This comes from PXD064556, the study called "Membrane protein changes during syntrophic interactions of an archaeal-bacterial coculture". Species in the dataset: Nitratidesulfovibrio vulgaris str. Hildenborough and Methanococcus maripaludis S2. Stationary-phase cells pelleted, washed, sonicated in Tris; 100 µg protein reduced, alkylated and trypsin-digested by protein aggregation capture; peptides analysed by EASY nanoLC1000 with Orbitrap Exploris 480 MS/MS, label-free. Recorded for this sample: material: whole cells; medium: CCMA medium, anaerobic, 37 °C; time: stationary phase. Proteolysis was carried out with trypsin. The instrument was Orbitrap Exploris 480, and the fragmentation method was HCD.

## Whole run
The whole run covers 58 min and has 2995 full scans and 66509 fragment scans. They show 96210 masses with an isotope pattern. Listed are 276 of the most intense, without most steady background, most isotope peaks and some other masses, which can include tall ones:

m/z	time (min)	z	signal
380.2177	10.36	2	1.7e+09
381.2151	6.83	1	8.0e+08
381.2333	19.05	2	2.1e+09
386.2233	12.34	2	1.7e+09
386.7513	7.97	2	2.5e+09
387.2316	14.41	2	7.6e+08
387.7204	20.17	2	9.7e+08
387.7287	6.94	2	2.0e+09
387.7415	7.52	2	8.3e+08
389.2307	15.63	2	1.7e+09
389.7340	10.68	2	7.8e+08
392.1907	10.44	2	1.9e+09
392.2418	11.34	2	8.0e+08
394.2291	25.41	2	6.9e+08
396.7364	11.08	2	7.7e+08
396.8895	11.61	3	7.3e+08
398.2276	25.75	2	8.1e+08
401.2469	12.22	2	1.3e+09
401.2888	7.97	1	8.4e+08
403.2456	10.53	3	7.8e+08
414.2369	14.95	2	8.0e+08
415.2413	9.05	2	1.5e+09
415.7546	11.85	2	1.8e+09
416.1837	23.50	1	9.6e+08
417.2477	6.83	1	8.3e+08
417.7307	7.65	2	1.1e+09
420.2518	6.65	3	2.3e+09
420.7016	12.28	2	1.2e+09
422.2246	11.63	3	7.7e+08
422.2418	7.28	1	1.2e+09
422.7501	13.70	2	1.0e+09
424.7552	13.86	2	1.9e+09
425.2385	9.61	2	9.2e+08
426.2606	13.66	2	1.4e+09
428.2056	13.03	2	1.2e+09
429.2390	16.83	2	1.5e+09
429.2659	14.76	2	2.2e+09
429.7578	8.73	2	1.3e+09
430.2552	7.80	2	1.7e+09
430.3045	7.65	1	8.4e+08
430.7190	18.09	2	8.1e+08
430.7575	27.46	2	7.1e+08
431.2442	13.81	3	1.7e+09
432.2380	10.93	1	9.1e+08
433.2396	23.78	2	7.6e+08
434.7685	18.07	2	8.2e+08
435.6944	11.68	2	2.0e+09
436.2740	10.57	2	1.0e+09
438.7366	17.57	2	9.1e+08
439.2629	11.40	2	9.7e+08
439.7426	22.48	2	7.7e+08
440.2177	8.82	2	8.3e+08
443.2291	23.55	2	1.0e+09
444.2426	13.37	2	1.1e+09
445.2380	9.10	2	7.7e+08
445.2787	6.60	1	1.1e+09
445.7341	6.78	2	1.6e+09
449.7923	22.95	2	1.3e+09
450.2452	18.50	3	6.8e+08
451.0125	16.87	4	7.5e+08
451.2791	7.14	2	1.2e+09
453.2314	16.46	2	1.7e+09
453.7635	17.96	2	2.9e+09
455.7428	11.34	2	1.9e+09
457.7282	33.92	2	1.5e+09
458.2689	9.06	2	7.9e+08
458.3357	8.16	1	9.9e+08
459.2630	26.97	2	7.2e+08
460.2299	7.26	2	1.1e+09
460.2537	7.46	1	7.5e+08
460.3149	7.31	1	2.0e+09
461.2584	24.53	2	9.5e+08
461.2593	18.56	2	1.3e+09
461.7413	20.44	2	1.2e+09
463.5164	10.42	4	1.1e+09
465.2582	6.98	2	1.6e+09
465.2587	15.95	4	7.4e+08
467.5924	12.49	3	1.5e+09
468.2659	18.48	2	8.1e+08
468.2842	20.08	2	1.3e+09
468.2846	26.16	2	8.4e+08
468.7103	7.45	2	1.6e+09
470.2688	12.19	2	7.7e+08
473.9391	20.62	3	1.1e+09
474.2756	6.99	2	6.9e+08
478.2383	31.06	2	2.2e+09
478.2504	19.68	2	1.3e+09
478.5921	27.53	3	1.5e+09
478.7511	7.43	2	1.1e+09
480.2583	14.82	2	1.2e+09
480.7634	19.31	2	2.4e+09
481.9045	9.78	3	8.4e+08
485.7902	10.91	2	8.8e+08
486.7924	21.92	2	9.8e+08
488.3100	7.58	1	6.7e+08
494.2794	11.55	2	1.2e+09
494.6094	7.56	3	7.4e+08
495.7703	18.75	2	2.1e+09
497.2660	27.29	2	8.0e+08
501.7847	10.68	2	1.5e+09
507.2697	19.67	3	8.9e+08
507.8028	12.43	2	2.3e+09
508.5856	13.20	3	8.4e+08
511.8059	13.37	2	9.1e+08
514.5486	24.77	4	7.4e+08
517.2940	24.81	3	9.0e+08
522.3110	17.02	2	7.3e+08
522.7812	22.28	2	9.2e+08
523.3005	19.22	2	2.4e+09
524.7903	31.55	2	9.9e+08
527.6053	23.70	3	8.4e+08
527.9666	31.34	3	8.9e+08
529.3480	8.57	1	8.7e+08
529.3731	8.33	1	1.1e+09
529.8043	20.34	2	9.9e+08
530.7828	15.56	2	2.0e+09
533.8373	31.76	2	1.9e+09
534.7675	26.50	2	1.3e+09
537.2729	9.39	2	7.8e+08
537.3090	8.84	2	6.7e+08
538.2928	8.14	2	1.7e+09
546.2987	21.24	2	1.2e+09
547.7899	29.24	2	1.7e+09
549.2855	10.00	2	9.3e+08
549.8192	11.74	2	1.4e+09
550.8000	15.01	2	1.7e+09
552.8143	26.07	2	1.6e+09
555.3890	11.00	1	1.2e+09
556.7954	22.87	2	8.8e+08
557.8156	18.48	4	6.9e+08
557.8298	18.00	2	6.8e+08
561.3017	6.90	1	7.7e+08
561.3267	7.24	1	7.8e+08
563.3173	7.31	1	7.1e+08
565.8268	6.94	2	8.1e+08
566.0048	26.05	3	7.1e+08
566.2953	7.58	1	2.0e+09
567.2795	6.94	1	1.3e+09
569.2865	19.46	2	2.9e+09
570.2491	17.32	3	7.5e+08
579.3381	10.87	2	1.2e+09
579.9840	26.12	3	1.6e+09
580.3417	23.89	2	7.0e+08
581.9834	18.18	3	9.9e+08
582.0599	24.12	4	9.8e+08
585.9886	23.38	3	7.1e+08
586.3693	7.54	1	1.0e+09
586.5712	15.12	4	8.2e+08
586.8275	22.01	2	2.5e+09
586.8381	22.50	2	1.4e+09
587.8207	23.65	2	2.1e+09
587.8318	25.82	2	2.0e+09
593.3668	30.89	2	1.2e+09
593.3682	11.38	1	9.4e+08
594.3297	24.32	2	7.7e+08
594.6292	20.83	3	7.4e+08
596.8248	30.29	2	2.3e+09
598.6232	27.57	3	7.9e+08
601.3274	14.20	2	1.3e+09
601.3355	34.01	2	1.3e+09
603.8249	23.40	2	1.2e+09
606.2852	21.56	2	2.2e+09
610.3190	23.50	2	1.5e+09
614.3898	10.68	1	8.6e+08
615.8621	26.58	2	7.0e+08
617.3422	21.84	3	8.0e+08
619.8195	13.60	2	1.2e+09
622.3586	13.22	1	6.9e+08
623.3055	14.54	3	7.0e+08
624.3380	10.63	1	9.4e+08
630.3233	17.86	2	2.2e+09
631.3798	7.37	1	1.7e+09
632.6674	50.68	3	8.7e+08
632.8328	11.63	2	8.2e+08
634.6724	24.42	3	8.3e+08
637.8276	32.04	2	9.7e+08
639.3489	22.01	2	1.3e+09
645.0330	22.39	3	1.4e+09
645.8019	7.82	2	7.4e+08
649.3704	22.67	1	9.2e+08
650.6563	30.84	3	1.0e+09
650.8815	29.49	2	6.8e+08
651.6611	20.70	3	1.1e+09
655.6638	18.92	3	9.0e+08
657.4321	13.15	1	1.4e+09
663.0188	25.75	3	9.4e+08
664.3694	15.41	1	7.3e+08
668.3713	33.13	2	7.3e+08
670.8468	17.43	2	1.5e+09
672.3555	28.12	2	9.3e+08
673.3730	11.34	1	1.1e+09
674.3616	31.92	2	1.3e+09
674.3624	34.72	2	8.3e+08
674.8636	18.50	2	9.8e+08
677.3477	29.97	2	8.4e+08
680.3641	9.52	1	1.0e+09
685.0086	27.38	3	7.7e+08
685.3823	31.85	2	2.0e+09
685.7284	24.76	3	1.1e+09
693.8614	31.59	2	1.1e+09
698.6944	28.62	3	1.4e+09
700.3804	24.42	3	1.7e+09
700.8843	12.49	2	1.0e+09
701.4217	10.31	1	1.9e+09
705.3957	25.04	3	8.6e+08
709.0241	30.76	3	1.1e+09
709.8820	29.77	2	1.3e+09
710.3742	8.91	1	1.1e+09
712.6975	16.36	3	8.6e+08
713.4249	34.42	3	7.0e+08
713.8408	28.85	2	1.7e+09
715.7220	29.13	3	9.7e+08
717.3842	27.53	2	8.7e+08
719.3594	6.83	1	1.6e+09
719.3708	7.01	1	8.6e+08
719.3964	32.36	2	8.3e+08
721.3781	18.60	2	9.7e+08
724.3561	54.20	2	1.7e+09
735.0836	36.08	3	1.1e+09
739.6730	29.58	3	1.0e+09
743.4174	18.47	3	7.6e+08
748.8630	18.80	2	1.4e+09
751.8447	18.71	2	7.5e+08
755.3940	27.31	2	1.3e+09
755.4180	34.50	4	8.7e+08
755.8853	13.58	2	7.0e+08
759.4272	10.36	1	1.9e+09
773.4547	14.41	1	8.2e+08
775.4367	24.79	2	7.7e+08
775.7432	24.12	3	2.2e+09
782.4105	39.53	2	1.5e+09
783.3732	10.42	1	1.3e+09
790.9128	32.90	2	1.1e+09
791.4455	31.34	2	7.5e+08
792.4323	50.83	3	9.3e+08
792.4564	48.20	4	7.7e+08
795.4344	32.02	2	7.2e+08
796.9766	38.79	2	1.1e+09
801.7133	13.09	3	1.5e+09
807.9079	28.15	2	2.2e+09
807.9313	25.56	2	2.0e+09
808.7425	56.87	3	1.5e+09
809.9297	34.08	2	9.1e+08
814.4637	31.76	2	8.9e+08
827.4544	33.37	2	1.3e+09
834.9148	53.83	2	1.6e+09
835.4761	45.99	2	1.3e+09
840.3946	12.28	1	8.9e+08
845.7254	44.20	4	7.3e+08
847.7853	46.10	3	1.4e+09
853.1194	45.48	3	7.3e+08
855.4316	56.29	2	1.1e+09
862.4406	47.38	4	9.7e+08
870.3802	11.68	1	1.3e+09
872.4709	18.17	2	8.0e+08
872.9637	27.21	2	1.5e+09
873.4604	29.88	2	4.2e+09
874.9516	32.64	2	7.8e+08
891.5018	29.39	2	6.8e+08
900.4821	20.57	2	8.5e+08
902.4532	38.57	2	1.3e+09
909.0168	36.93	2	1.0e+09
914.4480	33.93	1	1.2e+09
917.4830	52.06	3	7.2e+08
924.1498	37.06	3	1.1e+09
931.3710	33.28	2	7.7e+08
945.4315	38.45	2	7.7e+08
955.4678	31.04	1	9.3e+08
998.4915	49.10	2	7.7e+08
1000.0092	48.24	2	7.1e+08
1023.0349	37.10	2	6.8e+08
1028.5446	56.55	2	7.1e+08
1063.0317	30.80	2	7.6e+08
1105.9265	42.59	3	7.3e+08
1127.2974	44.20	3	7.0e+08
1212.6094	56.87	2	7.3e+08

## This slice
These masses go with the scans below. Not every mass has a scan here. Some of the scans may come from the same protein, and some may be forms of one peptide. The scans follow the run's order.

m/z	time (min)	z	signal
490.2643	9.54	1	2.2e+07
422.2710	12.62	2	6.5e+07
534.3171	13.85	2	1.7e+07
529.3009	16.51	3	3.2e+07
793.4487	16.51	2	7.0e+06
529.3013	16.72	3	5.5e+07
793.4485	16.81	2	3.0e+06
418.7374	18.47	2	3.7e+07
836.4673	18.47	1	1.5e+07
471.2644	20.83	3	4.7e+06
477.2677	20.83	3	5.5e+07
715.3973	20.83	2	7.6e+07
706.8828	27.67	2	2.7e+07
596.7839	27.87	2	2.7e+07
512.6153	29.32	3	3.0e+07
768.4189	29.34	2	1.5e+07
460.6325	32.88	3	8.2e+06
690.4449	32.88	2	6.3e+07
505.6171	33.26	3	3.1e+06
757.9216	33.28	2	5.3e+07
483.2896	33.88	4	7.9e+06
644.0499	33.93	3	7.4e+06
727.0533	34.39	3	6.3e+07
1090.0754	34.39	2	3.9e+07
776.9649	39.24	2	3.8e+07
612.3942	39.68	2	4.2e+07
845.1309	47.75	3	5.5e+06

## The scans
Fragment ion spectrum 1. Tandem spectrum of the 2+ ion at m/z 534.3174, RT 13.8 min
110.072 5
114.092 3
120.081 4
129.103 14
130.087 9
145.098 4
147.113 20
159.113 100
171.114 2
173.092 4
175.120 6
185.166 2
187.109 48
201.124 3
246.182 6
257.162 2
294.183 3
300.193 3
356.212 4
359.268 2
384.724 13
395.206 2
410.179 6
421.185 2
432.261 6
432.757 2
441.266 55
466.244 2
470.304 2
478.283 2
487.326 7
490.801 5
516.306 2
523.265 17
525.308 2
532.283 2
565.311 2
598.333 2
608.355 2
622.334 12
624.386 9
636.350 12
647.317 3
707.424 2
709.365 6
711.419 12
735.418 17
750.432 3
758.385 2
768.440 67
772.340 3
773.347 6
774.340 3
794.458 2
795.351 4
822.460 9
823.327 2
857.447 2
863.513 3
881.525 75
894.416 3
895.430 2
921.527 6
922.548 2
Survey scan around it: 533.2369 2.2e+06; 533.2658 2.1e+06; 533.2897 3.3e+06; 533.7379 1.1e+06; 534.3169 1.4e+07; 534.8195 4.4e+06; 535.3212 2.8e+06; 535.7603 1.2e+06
Peak identities:
y1 147.113
y2 246.182
y3 359.268
y4 487.326
y5 624.386
y6 711.419
y6^2 356.212
y7 768.440
y7^2 384.724
y8 881.525
y8^2 441.266
y9^2 490.801
b2 187.109
b3 300.193
b7 709.365
b9 921.527
y1-H2O 129.103
y1-NH3 130.087
y4-NH3 470.304
y7-H2O 750.432
y8-H2O 863.513
y8-H2O^2 432.261
y8-NH3^2 432.757
a2 159.113
p-H2O^2 525.308
internal LG 171.114
internal LGSH 395.206
internal GSHQ 410.179
internal SHQL 466.244
internal HQLV 478.283
Imm-H 110.072
Leading candidate: SVLGSHQLVK - secure, 99%

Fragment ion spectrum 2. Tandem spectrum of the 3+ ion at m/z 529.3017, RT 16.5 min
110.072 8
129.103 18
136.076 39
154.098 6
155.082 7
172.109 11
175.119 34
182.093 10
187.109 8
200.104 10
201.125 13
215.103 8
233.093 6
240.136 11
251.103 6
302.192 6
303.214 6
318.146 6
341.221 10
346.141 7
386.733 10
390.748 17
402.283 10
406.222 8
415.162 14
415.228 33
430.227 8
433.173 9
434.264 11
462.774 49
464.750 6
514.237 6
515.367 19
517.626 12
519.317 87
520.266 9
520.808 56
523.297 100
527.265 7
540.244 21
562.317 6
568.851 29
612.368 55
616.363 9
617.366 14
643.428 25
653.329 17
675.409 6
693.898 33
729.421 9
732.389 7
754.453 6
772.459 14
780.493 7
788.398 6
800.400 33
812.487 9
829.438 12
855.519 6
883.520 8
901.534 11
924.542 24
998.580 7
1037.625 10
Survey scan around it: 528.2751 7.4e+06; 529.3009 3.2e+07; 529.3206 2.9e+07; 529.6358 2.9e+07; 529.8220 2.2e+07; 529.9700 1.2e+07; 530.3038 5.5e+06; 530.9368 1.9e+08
Peak identities:
y1 175.119
y2 303.214
y3 402.283
y4 515.367
y5 643.428
y6 780.493
y6^2 390.748
y7^2 434.264
y8 924.542
y8^2 462.774
y9 1037.625
y9^2 519.317
y10^2 568.851
y11^2 612.368
y12^2 693.898
y13^2 729.421
b2 200.104
b2-H2O 182.093
b3-NH3 346.141
b4-NH3 433.173
b8-H2O 788.398
b10-H2O^2 527.265
a2 172.109
p-H2O^3 523.297
internal SV 187.109
internal YS-H2O 233.093
internal YS 251.103
internal QLV 341.221
Imm-H 110.072
Imm-Y 136.076
Leading candidate: QAYSVLGSHQLVKR - secure, 99%
Looks chimeric with: RFGVVGPVAR, charge 2, m/z 529.32; its peaks: b6 616.363, b8 812.487, b9 883.520, y9 901.534

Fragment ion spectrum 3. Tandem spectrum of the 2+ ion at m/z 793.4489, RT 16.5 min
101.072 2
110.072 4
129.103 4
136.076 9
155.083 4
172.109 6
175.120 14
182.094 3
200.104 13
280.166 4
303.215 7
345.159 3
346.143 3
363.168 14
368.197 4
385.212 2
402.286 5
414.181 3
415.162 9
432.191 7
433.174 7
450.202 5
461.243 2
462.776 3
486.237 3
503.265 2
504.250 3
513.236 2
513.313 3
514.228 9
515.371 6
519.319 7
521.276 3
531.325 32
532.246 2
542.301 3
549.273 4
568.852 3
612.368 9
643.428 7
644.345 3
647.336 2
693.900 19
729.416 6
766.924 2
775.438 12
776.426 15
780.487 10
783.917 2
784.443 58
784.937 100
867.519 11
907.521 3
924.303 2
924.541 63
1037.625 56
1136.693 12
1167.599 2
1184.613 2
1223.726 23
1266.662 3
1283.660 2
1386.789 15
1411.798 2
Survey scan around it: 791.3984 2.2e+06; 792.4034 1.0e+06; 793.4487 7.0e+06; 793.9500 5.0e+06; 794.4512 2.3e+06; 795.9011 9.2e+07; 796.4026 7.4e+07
Same neutral mass as scan 2, in a different charge state and at about the same time. Shared peaks include scan 2's y8, y8^2, y9, y9^2, y10^2, y11^2, y12^2 and y13^2.
Peak identities:
y1 175.120
y2 303.215
y3 402.286
y4 515.371
y5 643.428
y6 780.487
y7 867.519
y8 924.541
y8^2 462.776
y9 1037.625
y9^2 519.319
y10 1136.693
y10^2 568.852
y11 1223.726
y11^2 612.368
y12 1386.789
y12^2 693.900
y13^2 729.416
b2 200.104
b3 363.168
b4 450.202
b5 549.273
b11 1184.613
y8-NH3 907.521
b2-H2O 182.094
b3-H2O 345.159
b3-NH3 346.143
b4-H2O 432.191
b4-NH3 433.174
b5-NH3 532.246
b6-H2O 644.345
b12-NH3 1266.662
a1 101.072
a2 172.109
a5 521.276
p-H2O^2 784.443
p-NH3^2 784.937
Imm-H 110.072
Imm-Y 136.076
Leading candidate: QAYSVLGSHQLVKR - secure, 99%

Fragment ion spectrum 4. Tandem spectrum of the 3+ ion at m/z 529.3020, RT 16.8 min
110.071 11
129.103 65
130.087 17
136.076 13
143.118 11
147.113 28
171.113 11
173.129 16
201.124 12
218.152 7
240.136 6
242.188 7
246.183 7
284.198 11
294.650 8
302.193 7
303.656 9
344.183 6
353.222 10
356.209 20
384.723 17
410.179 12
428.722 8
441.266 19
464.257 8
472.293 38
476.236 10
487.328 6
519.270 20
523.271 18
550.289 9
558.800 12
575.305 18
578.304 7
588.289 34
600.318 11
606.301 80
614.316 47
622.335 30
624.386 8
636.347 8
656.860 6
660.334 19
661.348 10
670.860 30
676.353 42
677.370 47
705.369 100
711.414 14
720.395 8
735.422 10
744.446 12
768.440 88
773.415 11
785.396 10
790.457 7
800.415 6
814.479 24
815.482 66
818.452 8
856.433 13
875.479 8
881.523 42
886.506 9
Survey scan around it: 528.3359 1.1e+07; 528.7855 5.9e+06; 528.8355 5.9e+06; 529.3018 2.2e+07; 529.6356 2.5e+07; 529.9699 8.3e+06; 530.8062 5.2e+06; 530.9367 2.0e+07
Compared with scan 1, this peptide measures about 518.26 Da heavier. Recurring here: scan 1's y2, y4, y5, y6, y7, y7^2, y8 and y8^2. Moved by the same mass: that scan's b2 to 705.369 (b6 here), b3 to 818.452 (b7 here).
Peak identities:
y1 147.113
y2 246.183
y4 487.328
y5 624.386
y6 711.414
y7 768.440
y7^2 384.723
y8 881.523
y8^2 441.266
b3 356.209
b4 519.270
b5 606.301
b5^2 303.656
b6 705.369
b7 818.452
b8 875.479
b10^2 550.289
b11^2 614.316
b12^2 670.860
b13^2 720.395
y1-H2O 129.103
y1-NH3 130.087
b5-H2O 588.289
b5-H2O^2 294.650
b6-H2O^2 344.183
a5 578.304
a7 790.457
internal LG-CO 143.118
internal LG 171.113
internal GSHQ 410.179
Imm-H 110.071
Imm-Y 136.076
Leading candidate: RQAYSVLGSHQLVK - secure, 99%

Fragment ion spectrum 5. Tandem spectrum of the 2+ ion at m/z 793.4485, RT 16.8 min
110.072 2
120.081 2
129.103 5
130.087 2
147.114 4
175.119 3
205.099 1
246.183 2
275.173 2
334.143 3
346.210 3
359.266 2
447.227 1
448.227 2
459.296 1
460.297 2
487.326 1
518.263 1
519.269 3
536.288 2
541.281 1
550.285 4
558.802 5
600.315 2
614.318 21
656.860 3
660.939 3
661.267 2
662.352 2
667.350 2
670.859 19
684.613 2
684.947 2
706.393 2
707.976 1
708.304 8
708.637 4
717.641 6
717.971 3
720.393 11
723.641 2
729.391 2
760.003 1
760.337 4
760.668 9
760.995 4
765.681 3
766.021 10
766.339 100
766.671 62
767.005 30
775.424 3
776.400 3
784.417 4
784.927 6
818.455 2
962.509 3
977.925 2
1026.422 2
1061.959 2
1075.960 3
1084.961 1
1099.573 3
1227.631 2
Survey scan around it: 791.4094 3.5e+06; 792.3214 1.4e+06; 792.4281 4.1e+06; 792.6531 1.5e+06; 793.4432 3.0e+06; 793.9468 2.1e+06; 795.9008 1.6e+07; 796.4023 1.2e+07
Same neutral mass as scan 4, in a different charge state and at about the same time. The peaks in common include that scan's b7, b10^2, b11^2, b12^2, b13^2, y1, y2 and y4.
Peak identities:
y1 147.114
y2 246.183
y3 359.266
y4 487.326
b4 519.269
b7 818.455
b9 962.509
b10 1099.573
b10^2 550.285
b11 1227.631
b11^2 614.318
b12^2 670.859
b13^2 720.393
y1-H2O 129.103
y1-NH3 130.087
y13-H2O^2 706.393
b10-H2O^2 541.281
b12-NH3^2 662.352
p-NH3^2 784.927
Imm-H 110.072
Leading candidate: RQAYSVLGSHQLVK - secure, 99%

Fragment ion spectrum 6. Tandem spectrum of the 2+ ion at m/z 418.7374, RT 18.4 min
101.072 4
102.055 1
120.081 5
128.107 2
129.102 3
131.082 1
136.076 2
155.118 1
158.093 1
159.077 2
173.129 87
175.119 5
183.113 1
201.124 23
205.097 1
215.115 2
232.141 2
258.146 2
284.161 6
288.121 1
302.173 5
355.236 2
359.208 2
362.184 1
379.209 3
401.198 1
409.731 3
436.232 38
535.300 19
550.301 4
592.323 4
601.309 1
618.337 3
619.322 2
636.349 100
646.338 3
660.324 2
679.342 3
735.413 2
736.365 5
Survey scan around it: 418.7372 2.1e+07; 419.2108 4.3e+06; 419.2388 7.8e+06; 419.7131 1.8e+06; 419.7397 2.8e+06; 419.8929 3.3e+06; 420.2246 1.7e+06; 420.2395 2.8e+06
Peak identities:
y1 175.119
y2 232.141
y3 379.209
y4 436.232
y5 535.300
y6 636.349
y7 735.413
b2 201.124
b3 302.173
y1-NH3 158.093
y2-NH3 215.115
y3-NH3 362.184
y6-H2O 618.337
y6-NH3 619.322
y7-H2O^2 359.208
b2-H2O 183.113
b3-H2O 284.161
a2 173.129
p-H2O^2 409.731
internal GF 205.097
internal TVG 258.146
Imm-F 120.081
Leading candidate: TVTVGFGR - secure, 99%
Looks chimeric with: TGELFDR, charge 2, m/z 419.21; its peaks: b2 159.077, b3 288.121, y4 550.301, y5 679.342, y6 736.365

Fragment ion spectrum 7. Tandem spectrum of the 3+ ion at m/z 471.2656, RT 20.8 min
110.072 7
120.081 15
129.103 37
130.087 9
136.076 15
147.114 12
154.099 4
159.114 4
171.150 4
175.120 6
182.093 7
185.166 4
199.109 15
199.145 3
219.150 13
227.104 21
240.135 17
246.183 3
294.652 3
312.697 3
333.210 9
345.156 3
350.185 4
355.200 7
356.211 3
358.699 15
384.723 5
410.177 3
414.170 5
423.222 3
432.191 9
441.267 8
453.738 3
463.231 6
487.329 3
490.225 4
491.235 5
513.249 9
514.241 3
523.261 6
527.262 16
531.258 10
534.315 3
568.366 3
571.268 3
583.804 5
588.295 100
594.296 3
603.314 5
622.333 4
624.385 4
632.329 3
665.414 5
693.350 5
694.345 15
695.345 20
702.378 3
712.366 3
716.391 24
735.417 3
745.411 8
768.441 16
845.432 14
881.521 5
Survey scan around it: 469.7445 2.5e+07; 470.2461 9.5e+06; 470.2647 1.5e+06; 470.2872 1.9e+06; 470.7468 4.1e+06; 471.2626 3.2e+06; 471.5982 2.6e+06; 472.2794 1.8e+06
Relative to scan 5, the neutral mass is about 174.11 Da lighter. Recurring here: scan 5's y1, y2 and y4. Shifted by that mass, divided by the ion's charge: scan 5's b10^2 to 463.231 (b9^2 here), b11^2 to 527.262 (b10^2 here), b12^2 to 583.804 (b11^2 here).
Peak identities:
y1 147.114
y2 246.183
y4 487.329
y5 624.385
y5^2 312.697
y6^2 356.211
y7 768.441
y7^2 384.723
y8 881.521
y8^2 441.267
b4 432.191
b5 531.258
b9^2 463.231
b10^2 527.262
b11^2 583.804
y1-H2O 129.103
y1-NH3 130.087
b2-H2O 182.093
b3-H2O 345.156
b5-H2O 513.249
internal GSHQ 410.177
Imm-H 110.072
Imm-Y 136.076
Leading candidate: QAYS[-18.0106]VLGSHQLVK - uncertain, 55% / anything else - uncertain, 45%

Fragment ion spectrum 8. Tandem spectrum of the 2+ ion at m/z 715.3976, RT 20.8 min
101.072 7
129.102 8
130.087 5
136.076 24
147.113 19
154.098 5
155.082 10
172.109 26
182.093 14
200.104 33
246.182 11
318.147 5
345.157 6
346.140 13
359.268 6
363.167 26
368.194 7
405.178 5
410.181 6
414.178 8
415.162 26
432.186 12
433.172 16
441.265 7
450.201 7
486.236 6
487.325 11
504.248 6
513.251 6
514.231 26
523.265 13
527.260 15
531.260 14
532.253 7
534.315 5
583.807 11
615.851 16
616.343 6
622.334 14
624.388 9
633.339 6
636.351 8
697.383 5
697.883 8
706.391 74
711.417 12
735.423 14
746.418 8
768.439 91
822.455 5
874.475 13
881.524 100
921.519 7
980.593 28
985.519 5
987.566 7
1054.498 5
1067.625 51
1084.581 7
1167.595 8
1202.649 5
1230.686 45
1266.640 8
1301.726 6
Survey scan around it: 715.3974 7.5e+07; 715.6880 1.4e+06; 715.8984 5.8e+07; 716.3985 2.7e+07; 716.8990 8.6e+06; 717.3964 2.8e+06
Relative to scan 5, the neutral mass is about 156.10 Da lighter. Shared peaks include that scan's y1, y2, y3 and y4. Moved by the same mass: scan 5's b4 to 363.167 (b3 here).
Peak identities:
y1 147.113
y2 246.182
y3 359.268
y4 487.325
y5 624.388
y6 711.417
y7 768.439
y8 881.524
y8^2 441.265
y9 980.593
y10 1067.625
y10^2 534.315
y11 1230.686
y11^2 615.851
y12 1301.726
b2 200.104
b3 363.167
b4 450.201
y1-H2O 129.102
y1-NH3 130.087
b2-H2O 182.093
b3-H2O 345.157
b3-NH3 346.140
b4-H2O 432.186
b4-NH3 433.172
b5-H2O 531.260
b10-NH3 1054.498
b10-H2O^2 527.260
b11-H2O^2 583.807
b12-H2O^2 633.339
a1 101.072
a2 172.109
p-H2O^2 706.391
internal GSHQ 410.181
Imm-Y 136.076
Leading candidate: QAYSVLGSHQLVK - secure, 99%
Looks chimeric with: EVGSAIQTIQTGAR, charge 2, m/z 715.89; its peaks: y7 746.418, y8 874.475, y9 987.566, y12 1202.649

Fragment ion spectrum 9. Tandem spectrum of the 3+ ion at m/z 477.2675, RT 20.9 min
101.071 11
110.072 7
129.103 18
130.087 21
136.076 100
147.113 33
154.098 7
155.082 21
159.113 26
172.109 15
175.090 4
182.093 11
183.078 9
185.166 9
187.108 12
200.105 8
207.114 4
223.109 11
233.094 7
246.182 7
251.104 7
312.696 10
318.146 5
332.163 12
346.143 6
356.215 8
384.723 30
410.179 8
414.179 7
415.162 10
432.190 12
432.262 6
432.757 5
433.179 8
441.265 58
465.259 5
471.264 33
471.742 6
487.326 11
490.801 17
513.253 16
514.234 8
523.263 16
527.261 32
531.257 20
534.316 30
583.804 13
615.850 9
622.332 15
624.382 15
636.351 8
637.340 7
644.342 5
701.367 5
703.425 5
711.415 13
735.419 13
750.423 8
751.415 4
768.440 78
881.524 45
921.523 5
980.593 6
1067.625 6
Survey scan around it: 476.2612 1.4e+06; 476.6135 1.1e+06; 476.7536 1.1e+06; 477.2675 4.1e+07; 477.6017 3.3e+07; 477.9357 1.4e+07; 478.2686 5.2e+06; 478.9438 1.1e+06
The same neutral mass as scan 8, in a different charge state and at about the same time. The peaks in common include scan 8's y6, y7, y8, y8^2, y9, y10, y10^2 and y11^2.
Peak identities:
y1 147.113
y2 246.182
y4 487.326
y5 624.382
y5^2 312.696
y6 711.415
y6^2 356.215
y7 768.440
y7^2 384.723
y8 881.524
y8^2 441.265
y9 980.593
y9^2 490.801
y10 1067.625
y10^2 534.316
y11^2 615.850
b2 200.105
y1-H2O 129.103
y1-NH3 130.087
y7-H2O 750.423
y7-NH3 751.415
y8-H2O^2 432.262
y8-NH3^2 432.757
b2-H2O 182.093
b2-NH3 183.078
b3-NH3 346.143
b4-H2O 432.190
b5-H2O 531.257
b6-H2O 644.342
b7-H2O 701.367
b10-H2O^2 527.261
b11-H2O^2 583.804
a1 101.071
a2 172.109
p-H2O^3 471.264
internal SV-CO 159.113
internal SV 187.108
internal YS-CO 223.109
internal YS-H2O 233.094
internal YS 251.104
internal GSHQ 410.179
Imm-H 110.072
Imm-Y 136.076
Leading candidate: QAYSVLGSHQLVK - secure, 99%

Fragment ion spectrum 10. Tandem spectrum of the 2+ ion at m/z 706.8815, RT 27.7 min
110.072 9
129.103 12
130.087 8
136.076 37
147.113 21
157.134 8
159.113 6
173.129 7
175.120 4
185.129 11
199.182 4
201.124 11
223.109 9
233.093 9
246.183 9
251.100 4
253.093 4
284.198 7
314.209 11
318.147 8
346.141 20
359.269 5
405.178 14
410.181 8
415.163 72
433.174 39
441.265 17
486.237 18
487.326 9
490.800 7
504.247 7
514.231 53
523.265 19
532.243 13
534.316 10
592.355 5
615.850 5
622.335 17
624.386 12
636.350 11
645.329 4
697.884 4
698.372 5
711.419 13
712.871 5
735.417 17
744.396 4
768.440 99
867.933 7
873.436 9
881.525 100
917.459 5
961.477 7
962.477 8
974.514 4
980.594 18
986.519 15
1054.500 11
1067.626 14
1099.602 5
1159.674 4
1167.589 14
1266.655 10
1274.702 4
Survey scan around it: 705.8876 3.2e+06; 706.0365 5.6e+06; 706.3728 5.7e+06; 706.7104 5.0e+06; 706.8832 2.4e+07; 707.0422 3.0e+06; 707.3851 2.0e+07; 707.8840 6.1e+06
Relative to scan 8, the neutral mass is about 17.03 Da lighter. Recurring here: scan 8's y6, y7, y8, y8^2, y9, y10, y10^2 and y11^2. Moved by the same mass: scan 8's b3 to 346.141, b4 to 433.174.
Peak identities:
y1 147.113
y2 246.183
y3 359.269
y4 487.326
y5 624.386
y6 711.419
y7 768.440
y8 881.525
y8^2 441.265
y9 980.594
y9^2 490.800
y10 1067.626
y10^2 534.316
y11^2 615.850
b3 346.141
b4 433.174
b5 532.243
b6 645.329
b10 1054.500
b11 1167.589
b12 1266.655
y1-H2O 129.103
y1-NH3 130.087
b4-H2O 415.163
b5-H2O 514.231
a3 318.147
a4 405.178
a5 504.247
p-H2O^2 697.884
p-NH3^2 698.372
internal GSHQ 410.181
Imm-H 110.072
Imm-Y 136.076
Leading candidate: [-17.0265]-QAYSVLGSHQLVK - secure, 99%

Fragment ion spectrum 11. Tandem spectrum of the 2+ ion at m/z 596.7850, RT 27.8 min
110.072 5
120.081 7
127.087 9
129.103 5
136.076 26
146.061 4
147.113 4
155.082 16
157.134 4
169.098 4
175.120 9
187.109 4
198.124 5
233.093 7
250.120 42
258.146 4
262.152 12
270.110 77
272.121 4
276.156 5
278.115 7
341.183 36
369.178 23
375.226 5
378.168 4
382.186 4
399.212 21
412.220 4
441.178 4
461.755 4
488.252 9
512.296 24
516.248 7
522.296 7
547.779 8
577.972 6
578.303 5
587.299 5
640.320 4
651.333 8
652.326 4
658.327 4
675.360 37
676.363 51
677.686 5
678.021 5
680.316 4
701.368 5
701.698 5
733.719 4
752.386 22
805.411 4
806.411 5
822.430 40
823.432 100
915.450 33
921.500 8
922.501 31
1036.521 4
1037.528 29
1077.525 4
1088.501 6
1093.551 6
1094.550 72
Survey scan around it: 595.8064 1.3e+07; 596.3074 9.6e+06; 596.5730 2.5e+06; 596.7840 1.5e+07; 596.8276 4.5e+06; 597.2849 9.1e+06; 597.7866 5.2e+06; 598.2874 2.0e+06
Peak identities:
y1 147.113
y2 276.156
y3 375.226
y4 522.296
y5 651.333
y6 752.386
y7 915.450
b2 278.115
b3 441.178
y1-H2O 129.103
y2-H2O 258.146
a2 250.120
Imm-F 120.081
Imm-Y 136.076
Leading candidate: NYYTEFVEK - secure, 99%

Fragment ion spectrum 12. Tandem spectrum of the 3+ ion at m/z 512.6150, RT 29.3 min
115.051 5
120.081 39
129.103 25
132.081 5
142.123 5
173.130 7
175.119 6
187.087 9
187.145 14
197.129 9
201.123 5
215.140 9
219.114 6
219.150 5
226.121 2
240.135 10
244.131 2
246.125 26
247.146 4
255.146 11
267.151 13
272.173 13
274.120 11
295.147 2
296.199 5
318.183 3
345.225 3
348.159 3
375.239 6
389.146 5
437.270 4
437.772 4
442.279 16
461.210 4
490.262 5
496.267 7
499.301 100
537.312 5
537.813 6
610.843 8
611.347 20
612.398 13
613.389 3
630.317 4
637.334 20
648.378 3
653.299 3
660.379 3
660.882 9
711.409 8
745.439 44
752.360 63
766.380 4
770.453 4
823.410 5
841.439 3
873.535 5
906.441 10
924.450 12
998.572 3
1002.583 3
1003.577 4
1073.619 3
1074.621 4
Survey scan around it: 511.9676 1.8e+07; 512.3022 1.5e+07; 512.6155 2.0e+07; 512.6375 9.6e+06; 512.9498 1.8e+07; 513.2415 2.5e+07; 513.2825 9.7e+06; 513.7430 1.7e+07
Peak identities:
y1 175.119
y2 272.173
y4 442.279
y5 499.301
y8 770.453
y10 998.572
b2 295.147
b5 653.299
b6 766.380
b7 823.410
b8 924.450
y2-NH3 255.146
b8-H2O 906.441
a2 267.151
Imm-F 120.081
Leading candidate: FFDKDLGTIGGIPR - secure, 99%
Looks chimeric with: ITVFAEKPGFVIGR, charge 3, m/z 511.97; its peaks: b2 215.140, y3 345.225, y7 745.439, y8 873.535, y9 1002.583, y10 1073.619

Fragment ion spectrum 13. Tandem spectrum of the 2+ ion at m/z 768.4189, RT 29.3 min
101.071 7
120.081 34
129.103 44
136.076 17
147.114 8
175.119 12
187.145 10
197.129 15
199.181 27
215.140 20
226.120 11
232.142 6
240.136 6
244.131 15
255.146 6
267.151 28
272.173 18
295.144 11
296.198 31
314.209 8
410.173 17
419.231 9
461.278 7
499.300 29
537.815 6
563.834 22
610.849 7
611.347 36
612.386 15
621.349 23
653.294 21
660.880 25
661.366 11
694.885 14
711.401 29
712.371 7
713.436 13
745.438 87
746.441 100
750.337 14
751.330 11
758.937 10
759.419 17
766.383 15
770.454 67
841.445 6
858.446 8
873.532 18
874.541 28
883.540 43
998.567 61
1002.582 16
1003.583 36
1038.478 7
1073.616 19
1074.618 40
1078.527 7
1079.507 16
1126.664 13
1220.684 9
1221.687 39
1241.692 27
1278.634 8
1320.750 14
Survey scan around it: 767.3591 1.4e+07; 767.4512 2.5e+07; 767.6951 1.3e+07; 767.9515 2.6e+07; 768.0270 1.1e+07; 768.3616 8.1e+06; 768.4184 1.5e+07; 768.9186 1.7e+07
Same neutral mass as scan 12, in a different charge state and at about the same time. Shared peaks include scan 12's b2, b5, b6, y1, y2, y5, y8 and y10.
Peak identities:
y1 175.119
y2 272.173
y5 499.300
y6 612.386
y7 713.436
y8 770.454
y9 883.540
y10 998.567
y11 1126.664
y11^2 563.834
y12 1241.692
y12^2 621.349
y13^2 694.885
b2 295.144
b3 410.173
b5 653.294
b6 766.383
y2-NH3 255.146
a2 267.151
p-H2O^2 759.419
Imm-F 120.081
Leading candidate: FFDKDLGTIGGIPR - secure, 99%
Looks chimeric with: ITVFAEKPGFVIGR, charge 2, m/z 767.45; its peaks: b2 215.140, y2 232.142, b3 314.209, b4 461.278, y7 745.438, y8 873.532, y9 1002.582, y10 1073.616, y11 1220.684

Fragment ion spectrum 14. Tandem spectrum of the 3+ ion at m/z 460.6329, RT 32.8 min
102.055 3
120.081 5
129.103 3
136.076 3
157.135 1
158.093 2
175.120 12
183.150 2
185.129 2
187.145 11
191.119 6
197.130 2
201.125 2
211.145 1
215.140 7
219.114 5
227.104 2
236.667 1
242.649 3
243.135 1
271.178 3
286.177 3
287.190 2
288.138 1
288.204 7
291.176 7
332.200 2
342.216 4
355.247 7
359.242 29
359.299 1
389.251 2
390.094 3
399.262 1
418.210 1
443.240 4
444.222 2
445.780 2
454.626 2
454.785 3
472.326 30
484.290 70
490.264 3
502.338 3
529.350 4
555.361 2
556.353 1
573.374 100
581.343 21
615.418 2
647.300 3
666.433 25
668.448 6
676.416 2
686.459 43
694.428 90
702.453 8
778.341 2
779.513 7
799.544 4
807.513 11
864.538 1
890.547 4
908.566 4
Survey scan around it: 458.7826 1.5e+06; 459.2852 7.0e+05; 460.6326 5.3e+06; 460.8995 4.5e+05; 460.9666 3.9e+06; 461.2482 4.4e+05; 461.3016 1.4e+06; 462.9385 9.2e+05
Peak identities:
y1 175.120
y2 288.204
y3 359.242
y4 472.326
y4^2 236.667
y5 573.374
y5^2 287.190
y6 686.459
y7 799.544
b3 355.247
b4 484.290
b4^2 242.649
b5 581.343
b5^2 291.176
b6 694.428
b7 807.513
b8 908.566
b8^2 454.785
y1-NH3 158.093
y2-NH3 271.178
y3-NH3 342.216
y5-H2O 555.361
y5-NH3 556.353
y6-H2O 668.448
b6-H2O 676.416
b8-H2O 890.547
b8-H2O^2 445.780
a6 666.433
a7 779.513
p-H2O^3 454.626
internal LA-CO 157.135
internal PL-CO 183.150
internal LA 185.129
internal IT-CO 187.145
internal IT-H2O 197.130
internal PL 211.145
internal IT 215.140
internal EP 227.104
internal TLA 286.177
internal ITLA 399.262
Imm-E 102.055
Leading candidate: RVVEPLITLALR - secure, 99%

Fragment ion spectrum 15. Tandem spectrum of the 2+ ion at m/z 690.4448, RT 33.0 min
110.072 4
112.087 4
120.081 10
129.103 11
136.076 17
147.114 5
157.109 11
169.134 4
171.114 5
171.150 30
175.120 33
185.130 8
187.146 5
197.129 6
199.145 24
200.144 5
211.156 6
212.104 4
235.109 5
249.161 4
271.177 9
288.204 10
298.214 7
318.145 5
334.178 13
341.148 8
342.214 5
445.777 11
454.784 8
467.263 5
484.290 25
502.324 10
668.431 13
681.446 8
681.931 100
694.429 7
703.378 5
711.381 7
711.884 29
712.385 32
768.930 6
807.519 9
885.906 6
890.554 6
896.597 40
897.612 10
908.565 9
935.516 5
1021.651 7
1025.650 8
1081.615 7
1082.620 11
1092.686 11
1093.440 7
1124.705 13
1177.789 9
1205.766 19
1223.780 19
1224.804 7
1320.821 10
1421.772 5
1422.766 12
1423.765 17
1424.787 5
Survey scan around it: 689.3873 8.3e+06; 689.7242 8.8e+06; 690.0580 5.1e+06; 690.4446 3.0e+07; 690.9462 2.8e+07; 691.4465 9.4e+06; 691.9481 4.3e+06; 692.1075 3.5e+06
Same neutral mass as scan 14, in a different charge state and at about the same time. Shared peaks include that scan's b4, b6, b7, b8, b8^2, y1 and y2.
Peak identities:
y1 175.120
y2 288.204
y8 896.597
y9 1025.650
y10 1124.705
y11 1223.780
b4 484.290
b6 694.429
b7 807.519
b8 908.565
b8^2 454.784
b9 1021.651
b10 1092.686
b11 1205.766
y1-H2O 157.109
y2-NH3 271.177
y3-NH3 342.214
b4-NH3 467.263
b8-H2O 890.554
b8-H2O^2 445.777
b9-H2O^2 502.324
p-H2O^2 681.446
p-NH3^2 681.931
internal VV-CO 171.150
internal LA 185.130
internal VV 199.145
internal LAL 298.214
Imm-R-NH3 112.087
Leading candidate: RVVEPLITLALR - secure, 99%

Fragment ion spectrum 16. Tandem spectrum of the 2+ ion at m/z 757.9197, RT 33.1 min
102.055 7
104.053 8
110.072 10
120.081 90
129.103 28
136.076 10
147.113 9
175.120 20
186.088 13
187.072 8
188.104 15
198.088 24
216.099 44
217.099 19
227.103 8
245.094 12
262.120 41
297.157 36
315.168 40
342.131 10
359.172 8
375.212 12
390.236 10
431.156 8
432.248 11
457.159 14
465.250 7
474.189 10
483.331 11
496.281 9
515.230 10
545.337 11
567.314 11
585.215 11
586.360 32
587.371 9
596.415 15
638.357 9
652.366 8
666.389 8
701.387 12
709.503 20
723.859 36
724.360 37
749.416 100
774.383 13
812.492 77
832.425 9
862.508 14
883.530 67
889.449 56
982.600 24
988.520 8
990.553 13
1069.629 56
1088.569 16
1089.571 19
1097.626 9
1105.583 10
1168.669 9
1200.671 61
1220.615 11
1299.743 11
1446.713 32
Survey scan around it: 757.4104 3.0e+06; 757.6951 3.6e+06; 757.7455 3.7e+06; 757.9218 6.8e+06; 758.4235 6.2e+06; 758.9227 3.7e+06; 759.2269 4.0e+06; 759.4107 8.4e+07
Peak identities:
y1 147.113
y4 432.248
y5 545.337
y8 812.492
y9 883.530
y10 982.600
y11 1069.629
y12 1200.671
y13 1299.743
b2 216.099
b3 315.168
y1-H2O 129.103
b2-H2O 198.088
b3-H2O 297.157
b5-H2O 515.230
a2 188.104
internal DA 187.072
internal PAVID 496.281
internal PAVIDA 567.314
Imm-M 104.053
Leading candidate: NTVMSVAPAVIDAVK - secure, 99%
Looks chimeric with: KAAVILISDGEANVGMDPVTAAK, charge 3, m/z 757.41; its peaks: y4 390.236, b5 483.331, y6 586.360, b6 596.415, y7 701.387, b7 709.503, y8 832.425, y9 889.449, y10 988.520, b11 1097.626, b12 1168.669

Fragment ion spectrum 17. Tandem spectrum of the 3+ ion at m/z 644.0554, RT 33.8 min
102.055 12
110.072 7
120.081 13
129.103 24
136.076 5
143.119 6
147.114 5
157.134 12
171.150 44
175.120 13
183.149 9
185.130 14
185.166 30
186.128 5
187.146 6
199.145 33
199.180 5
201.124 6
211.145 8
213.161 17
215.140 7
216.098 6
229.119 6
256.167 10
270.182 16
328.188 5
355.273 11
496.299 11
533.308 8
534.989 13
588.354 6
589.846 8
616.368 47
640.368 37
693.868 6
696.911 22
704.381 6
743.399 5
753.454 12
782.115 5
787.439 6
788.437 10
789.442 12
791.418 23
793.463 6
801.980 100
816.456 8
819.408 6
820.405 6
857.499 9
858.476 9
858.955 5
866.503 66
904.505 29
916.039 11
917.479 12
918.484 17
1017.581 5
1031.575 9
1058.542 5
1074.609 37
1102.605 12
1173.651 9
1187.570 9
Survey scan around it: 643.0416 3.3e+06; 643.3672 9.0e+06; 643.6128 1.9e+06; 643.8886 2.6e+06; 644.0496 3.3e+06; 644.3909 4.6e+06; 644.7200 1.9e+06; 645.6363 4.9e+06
Peak identities:
y1 175.120
y4 496.299
y9^2 533.308
y10^2 589.846
y11^2 640.368
y12^2 696.911
y13^2 753.454
y14^2 801.980
y14^3 534.989
y15^2 866.503
y16^2 916.039
b2 199.145
b3 328.188
y14-NH3^2 793.463
y15-H2O^2 857.499
a2 171.150
internal LA-CO 157.134
internal PL-CO 183.149
internal LA 185.130
internal IT-CO 187.146
internal VE-CO 201.124
internal PL 211.145
internal IT 215.140
internal VE 229.119
Imm-E 102.055
Imm-H 110.072
Leading candidate: VVEPLITLALRNDLHAR - probable, 90%

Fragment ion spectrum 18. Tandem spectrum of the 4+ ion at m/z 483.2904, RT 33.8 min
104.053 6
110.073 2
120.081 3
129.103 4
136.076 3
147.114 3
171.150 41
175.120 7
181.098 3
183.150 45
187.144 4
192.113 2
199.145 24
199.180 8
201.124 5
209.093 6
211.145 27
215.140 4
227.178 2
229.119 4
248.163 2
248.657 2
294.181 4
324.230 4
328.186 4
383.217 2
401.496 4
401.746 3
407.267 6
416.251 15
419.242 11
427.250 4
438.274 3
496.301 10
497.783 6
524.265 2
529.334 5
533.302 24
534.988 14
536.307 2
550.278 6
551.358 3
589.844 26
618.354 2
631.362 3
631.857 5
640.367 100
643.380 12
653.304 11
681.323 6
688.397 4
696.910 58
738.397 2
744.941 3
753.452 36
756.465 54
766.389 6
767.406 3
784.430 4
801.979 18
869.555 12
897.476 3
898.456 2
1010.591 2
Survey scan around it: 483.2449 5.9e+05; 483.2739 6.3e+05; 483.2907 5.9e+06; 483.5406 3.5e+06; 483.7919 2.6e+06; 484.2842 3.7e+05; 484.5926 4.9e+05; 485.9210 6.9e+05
Same neutral mass as scan 17, in a different charge state and at about the same time. Recurring here: that scan's y4, y9^2, y10^2, y11^2, y12^2, y13^2, y14^2 and y14^3.
Peak identities:
y1 175.120
y3 383.217
y3^2 192.113
y4 496.301
y4^2 248.657
y8^2 497.783
y9^2 533.302
y10^2 589.844
y11^2 640.367
y11^3 427.250
y12^2 696.910
y13^2 753.452
y14^2 801.979
y14^3 534.988
y14^4 401.496
b2 199.145
b3 328.186
y11-H2O^2 631.362
y11-NH3^2 631.857
y12-NH3^2 688.397
y13-NH3^2 744.941
a2 171.150
internal PL-CO 183.150
internal IT-CO 187.144
internal LI-CO 199.180
internal VE-CO 201.124
internal PL 211.145
internal IT 215.140
internal LI 227.178
internal VE 229.119
internal PLI 324.230
Imm-H 110.073
y14^4 iso1 401.746
Leading candidate: VVEPLITLALRNDLHAR - secure, 99%

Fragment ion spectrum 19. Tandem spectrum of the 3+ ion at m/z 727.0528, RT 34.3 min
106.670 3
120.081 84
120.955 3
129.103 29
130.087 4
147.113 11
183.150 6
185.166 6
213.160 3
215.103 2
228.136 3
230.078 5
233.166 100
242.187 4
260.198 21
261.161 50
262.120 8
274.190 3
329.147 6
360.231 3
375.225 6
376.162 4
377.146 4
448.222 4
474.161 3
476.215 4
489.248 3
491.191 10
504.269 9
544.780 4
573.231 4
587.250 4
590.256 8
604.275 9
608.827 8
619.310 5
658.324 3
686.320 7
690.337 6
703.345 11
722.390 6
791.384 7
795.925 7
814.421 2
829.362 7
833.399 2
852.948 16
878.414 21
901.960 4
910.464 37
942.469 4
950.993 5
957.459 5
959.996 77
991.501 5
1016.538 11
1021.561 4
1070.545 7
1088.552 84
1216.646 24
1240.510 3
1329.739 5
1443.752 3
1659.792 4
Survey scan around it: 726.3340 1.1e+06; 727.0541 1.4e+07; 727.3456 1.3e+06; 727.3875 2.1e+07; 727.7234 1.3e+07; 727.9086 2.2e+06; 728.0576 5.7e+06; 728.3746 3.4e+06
Peak identities:
y1 147.113
y2 260.198
y3 375.225
y4 504.269
y6 690.337
y7 791.384
y8 878.414
y9 991.501
y10 1088.552
y10^2 544.780
y11 1216.646
y11^2 608.827
y12 1329.739
y13^2 722.390
y14^2 795.925
y15^2 852.948
y16^2 910.464
y17^2 959.996
y18^2 1016.538
b2 261.161
b3 360.231
y1-H2O 129.103
y1-NH3 130.087
y2-H2O 242.187
y10-H2O 1070.545
y17-H2O^2 950.993
a2 233.166
internal LV-CO 185.166
internal LV 213.160
internal VD 215.103
internal NI 228.136
internal DN 230.078
internal NF 262.120
internal VDN 329.147
internal NFN 376.162
internal DNF 377.146
internal VDNF 476.215
internal NFNI 489.248
internal DNFN 491.191
Imm-F 120.081
Leading candidate: FLVDNFNIKPISTADEDLK - secure, 99%

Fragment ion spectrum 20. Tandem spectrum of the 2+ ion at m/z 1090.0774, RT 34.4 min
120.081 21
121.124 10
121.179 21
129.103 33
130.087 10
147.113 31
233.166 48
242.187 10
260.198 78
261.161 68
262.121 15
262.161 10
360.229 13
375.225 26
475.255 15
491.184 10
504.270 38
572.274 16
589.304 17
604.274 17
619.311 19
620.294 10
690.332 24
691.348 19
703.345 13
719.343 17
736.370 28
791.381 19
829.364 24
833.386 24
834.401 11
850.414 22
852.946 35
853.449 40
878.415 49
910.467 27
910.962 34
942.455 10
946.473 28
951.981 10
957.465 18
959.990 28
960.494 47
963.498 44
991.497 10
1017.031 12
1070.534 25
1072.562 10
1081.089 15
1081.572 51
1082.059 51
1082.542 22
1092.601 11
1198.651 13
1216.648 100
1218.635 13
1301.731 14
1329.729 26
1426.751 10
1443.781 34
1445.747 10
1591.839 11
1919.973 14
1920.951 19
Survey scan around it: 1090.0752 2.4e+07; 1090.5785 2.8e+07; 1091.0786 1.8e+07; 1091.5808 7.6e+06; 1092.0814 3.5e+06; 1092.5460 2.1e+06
Same neutral mass as scan 19, in a different charge state and at about the same time. Shared peaks include scan 19's y7, y8, y9, y11, y12, y15^2, y16^2 and y17^2.
Peak identities:
y1 147.113
y2 260.198
y3 375.225
y4 504.270
y6 690.332
y7 791.381
y8 878.415
y9 991.497
y11 1216.648
y12 1329.729
y13 1443.781
y15^2 852.946
y16^2 910.467
y17^2 959.990
b2 261.161
b3 360.229
b4 475.255
b5 589.304
b6 736.370
b7 850.414
b8 963.498
b11 1301.731
y1-H2O 129.103
y1-NH3 130.087
y2-H2O 242.187
y10-H2O 1070.534
y13-NH3 1426.751
b5-NH3 572.274
b6-NH3 719.343
b7-NH3 833.386
b8-NH3 946.473
a2 233.166
internal NF 262.121
Imm-F 120.081
y15^2 iso1 853.449
y16^2 iso1 910.962
y17^2 iso1 960.494
Leading candidate: FLVDNFNIKPISTADEDLK - secure, 98%

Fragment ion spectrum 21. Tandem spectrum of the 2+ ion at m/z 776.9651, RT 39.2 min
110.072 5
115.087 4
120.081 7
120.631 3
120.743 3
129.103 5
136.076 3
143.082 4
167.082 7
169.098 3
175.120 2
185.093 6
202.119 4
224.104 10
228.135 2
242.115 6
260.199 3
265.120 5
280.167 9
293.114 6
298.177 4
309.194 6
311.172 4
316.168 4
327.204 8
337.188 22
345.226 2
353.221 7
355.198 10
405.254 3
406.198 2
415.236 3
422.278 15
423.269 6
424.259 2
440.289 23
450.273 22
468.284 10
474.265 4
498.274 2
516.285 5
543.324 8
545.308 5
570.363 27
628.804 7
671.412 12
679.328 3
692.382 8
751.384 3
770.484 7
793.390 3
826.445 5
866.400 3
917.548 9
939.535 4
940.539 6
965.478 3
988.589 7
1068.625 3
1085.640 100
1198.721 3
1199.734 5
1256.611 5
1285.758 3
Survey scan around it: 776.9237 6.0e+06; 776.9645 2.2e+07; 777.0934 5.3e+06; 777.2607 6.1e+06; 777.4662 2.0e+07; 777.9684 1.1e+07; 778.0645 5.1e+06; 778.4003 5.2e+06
Peak identities:
y2 260.199
y5 570.363
y6 671.412
y7 770.484
y8 917.548
y9 988.589
y10 1085.640
y10^2 543.324
y11 1198.721
y12 1285.758
b4 355.198
b5 468.284
y1-H2O 129.103
b4-H2O 337.188
b5-H2O 450.273
a4 327.204
a5 440.289
internal PS-H2O 167.082
internal PA 169.098
internal PS 185.093
internal GPS-H2O 224.104
internal GPS 242.115
internal PSL-H2O 280.167
internal PSL 298.177
internal PNV 311.172
internal PAF 316.168
internal PAFV 415.236
internal PNVL 424.259
internal PAFVT 516.285
Imm-F 120.081
y11 iso1 1199.734
Leading candidate: LGPSLPAFVTPNVLK - secure, 99%
Looks chimeric with: EYLINLIDTPGHVDFGGDVTR, charge 3, m/z 777.73; its peaks: y1 175.120, b2 293.114, b3 406.198, y8 866.400, y9 965.478, y12 1256.611

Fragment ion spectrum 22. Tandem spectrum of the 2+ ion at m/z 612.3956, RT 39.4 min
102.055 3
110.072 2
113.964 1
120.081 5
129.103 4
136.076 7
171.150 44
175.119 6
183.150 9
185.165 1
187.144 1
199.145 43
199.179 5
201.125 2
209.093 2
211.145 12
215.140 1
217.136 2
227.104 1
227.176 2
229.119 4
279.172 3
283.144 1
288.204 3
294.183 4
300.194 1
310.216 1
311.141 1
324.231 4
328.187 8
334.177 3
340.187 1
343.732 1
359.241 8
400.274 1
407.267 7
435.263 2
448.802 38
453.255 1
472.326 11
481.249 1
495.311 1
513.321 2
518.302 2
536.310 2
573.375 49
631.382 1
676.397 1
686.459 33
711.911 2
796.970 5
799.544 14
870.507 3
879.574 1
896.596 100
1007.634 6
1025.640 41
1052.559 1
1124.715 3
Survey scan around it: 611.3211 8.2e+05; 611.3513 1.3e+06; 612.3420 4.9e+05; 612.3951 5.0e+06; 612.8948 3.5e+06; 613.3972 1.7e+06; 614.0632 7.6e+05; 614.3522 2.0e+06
Relative to scan 15, the neutral mass is about 156.10 Da lighter. Recurring here: that scan's y1, y2, y8, y9 and y10. Shifted by that mass: that scan's b4 to 328.187 (b3 here).
Peak identities:
y1 175.119
y2 288.204
y3 359.241
y4 472.326
y5 573.375
y6 686.459
y6^2 343.732
y7 799.544
y7^2 400.274
y8 896.596
y8^2 448.802
y9 1025.640
y9^2 513.321
y10 1124.715
b2 199.145
b3 328.187
y8-NH3 879.574
y9-H2O 1007.634
a2 171.150
a3 300.194
internal PL-CO 183.150
internal IT-CO 187.144
internal LI-CO 199.179
internal VE-CO 201.125
internal EP-H2O 209.093
internal PL 211.145
internal IT 215.140
internal EP 227.104
internal LI 227.176
internal VE 229.119
internal PLI 324.231
internal EPL 340.187
Imm-E 102.055
Leading candidate: VVEPLITLALR - secure, 99%

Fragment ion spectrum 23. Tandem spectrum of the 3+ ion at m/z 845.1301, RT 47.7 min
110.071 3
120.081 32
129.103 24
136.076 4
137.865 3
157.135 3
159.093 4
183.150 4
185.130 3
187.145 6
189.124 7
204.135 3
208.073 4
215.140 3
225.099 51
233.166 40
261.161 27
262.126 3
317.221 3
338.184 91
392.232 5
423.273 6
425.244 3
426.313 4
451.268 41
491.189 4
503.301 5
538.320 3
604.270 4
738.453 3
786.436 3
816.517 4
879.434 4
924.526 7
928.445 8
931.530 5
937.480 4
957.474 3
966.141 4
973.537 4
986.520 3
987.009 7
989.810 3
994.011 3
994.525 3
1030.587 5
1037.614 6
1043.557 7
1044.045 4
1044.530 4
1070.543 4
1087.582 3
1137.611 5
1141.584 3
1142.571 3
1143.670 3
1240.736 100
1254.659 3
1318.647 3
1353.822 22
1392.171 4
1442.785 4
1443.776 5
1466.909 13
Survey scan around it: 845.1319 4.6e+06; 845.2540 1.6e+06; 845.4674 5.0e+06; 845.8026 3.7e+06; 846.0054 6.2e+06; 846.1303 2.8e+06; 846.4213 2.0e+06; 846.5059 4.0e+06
Against scan 19, the neutral mass is about 354.23 Da heavier. The peaks in common include scan 19's b2. Moved by the same mass, divided by the ion's charge: scan 19's y10 to 1442.785 (y14 here), y16^2 to 1087.582 (y20^2 here).
Peak identities:
y2 189.124
y9 973.537
y14 1442.785
y20^2 1087.582
b2 261.161
a2 233.166
Imm-F 120.081
y14 iso1 1443.776
Leading candidate: FLVDNFNIKPISTADEDLKAILG - uncertain, 60% / anything else - uncertain, 40%
Looks chimeric with: SHIIPLVDLSLWLGK, charge 2, m/z 846.01; its peaks: y2 204.135, b2 225.099, y3 317.221, b3 338.184, b4 451.268, y4 503.301, y8 931.530, y11 1240.736, y12 1353.822, y13 1466.909

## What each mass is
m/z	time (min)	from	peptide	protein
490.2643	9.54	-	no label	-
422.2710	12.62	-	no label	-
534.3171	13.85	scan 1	SVLGSHQLVK	rplQ
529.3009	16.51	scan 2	QAYSVLGSHQLVKR	rplQ
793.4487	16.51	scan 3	QAYSVLGSHQLVKR	rplQ
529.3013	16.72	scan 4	RQAYSVLGSHQLVK	rplQ
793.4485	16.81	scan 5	RQAYSVLGSHQLVK	rplQ
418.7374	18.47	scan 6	TVTVGFGR	hcp
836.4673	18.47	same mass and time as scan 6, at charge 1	TVTVGFGR	hcp
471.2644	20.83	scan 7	QAYS[-18.0106]VLGSHQLVK (uncertain)	rplQ, if the peptide is right
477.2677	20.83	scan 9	QAYSVLGSHQLVK	rplQ
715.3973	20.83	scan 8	QAYSVLGSHQLVK	rplQ
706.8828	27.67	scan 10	[-17.0265]-QAYSVLGSHQLVK	rplQ
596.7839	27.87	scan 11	NYYTEFVEK	hcp
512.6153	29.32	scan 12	FFDKDLGTIGGIPR	hcp
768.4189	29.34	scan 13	FFDKDLGTIGGIPR	hcp
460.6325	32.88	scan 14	RVVEPLITLALR	rplQ
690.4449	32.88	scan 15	RVVEPLITLALR	rplQ
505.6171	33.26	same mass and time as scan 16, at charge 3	NTVMSVAPAVIDAVK	hcp
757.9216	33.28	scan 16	NTVMSVAPAVIDAVK	hcp
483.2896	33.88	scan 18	VVEPLITLALRNDLHAR	rplQ
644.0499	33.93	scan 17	VVEPLITLALRNDLHAR	rplQ
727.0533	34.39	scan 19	FLVDNFNIKPISTADEDLK	hcp
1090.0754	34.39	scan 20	FLVDNFNIKPISTADEDLK	hcp
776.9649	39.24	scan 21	LGPSLPAFVTPNVLK	hcp
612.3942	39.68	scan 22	VVEPLITLALR	rplQ
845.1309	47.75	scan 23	FLVDNFNIKPISTADEDLKAILG (uncertain)	hcp, if the peptide is right

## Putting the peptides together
- Scans 1, 2, 3, 4, 5, 8, 9, 10, 14, 15, 17, 18 and 22: 7 peptides of Large ribosomal subunit protein bL17 (rplQ, Q72CF3, Nitratidesulfovibrio vulgaris). These scans cover residues 46-78 of its 133 residues. Scan 7 may belong here too.
- Scans 6, 11, 12, 13, 16, 19, 20 and 21: 6 peptides of Hydroxylamine reductase (hcp, A0A0H3A6S9, Nitratidesulfovibrio vulgaris). These scans cover residues 387-409, 430-438, 455-468 and 529-562 of its 566 residues. Scan 23 may belong here too.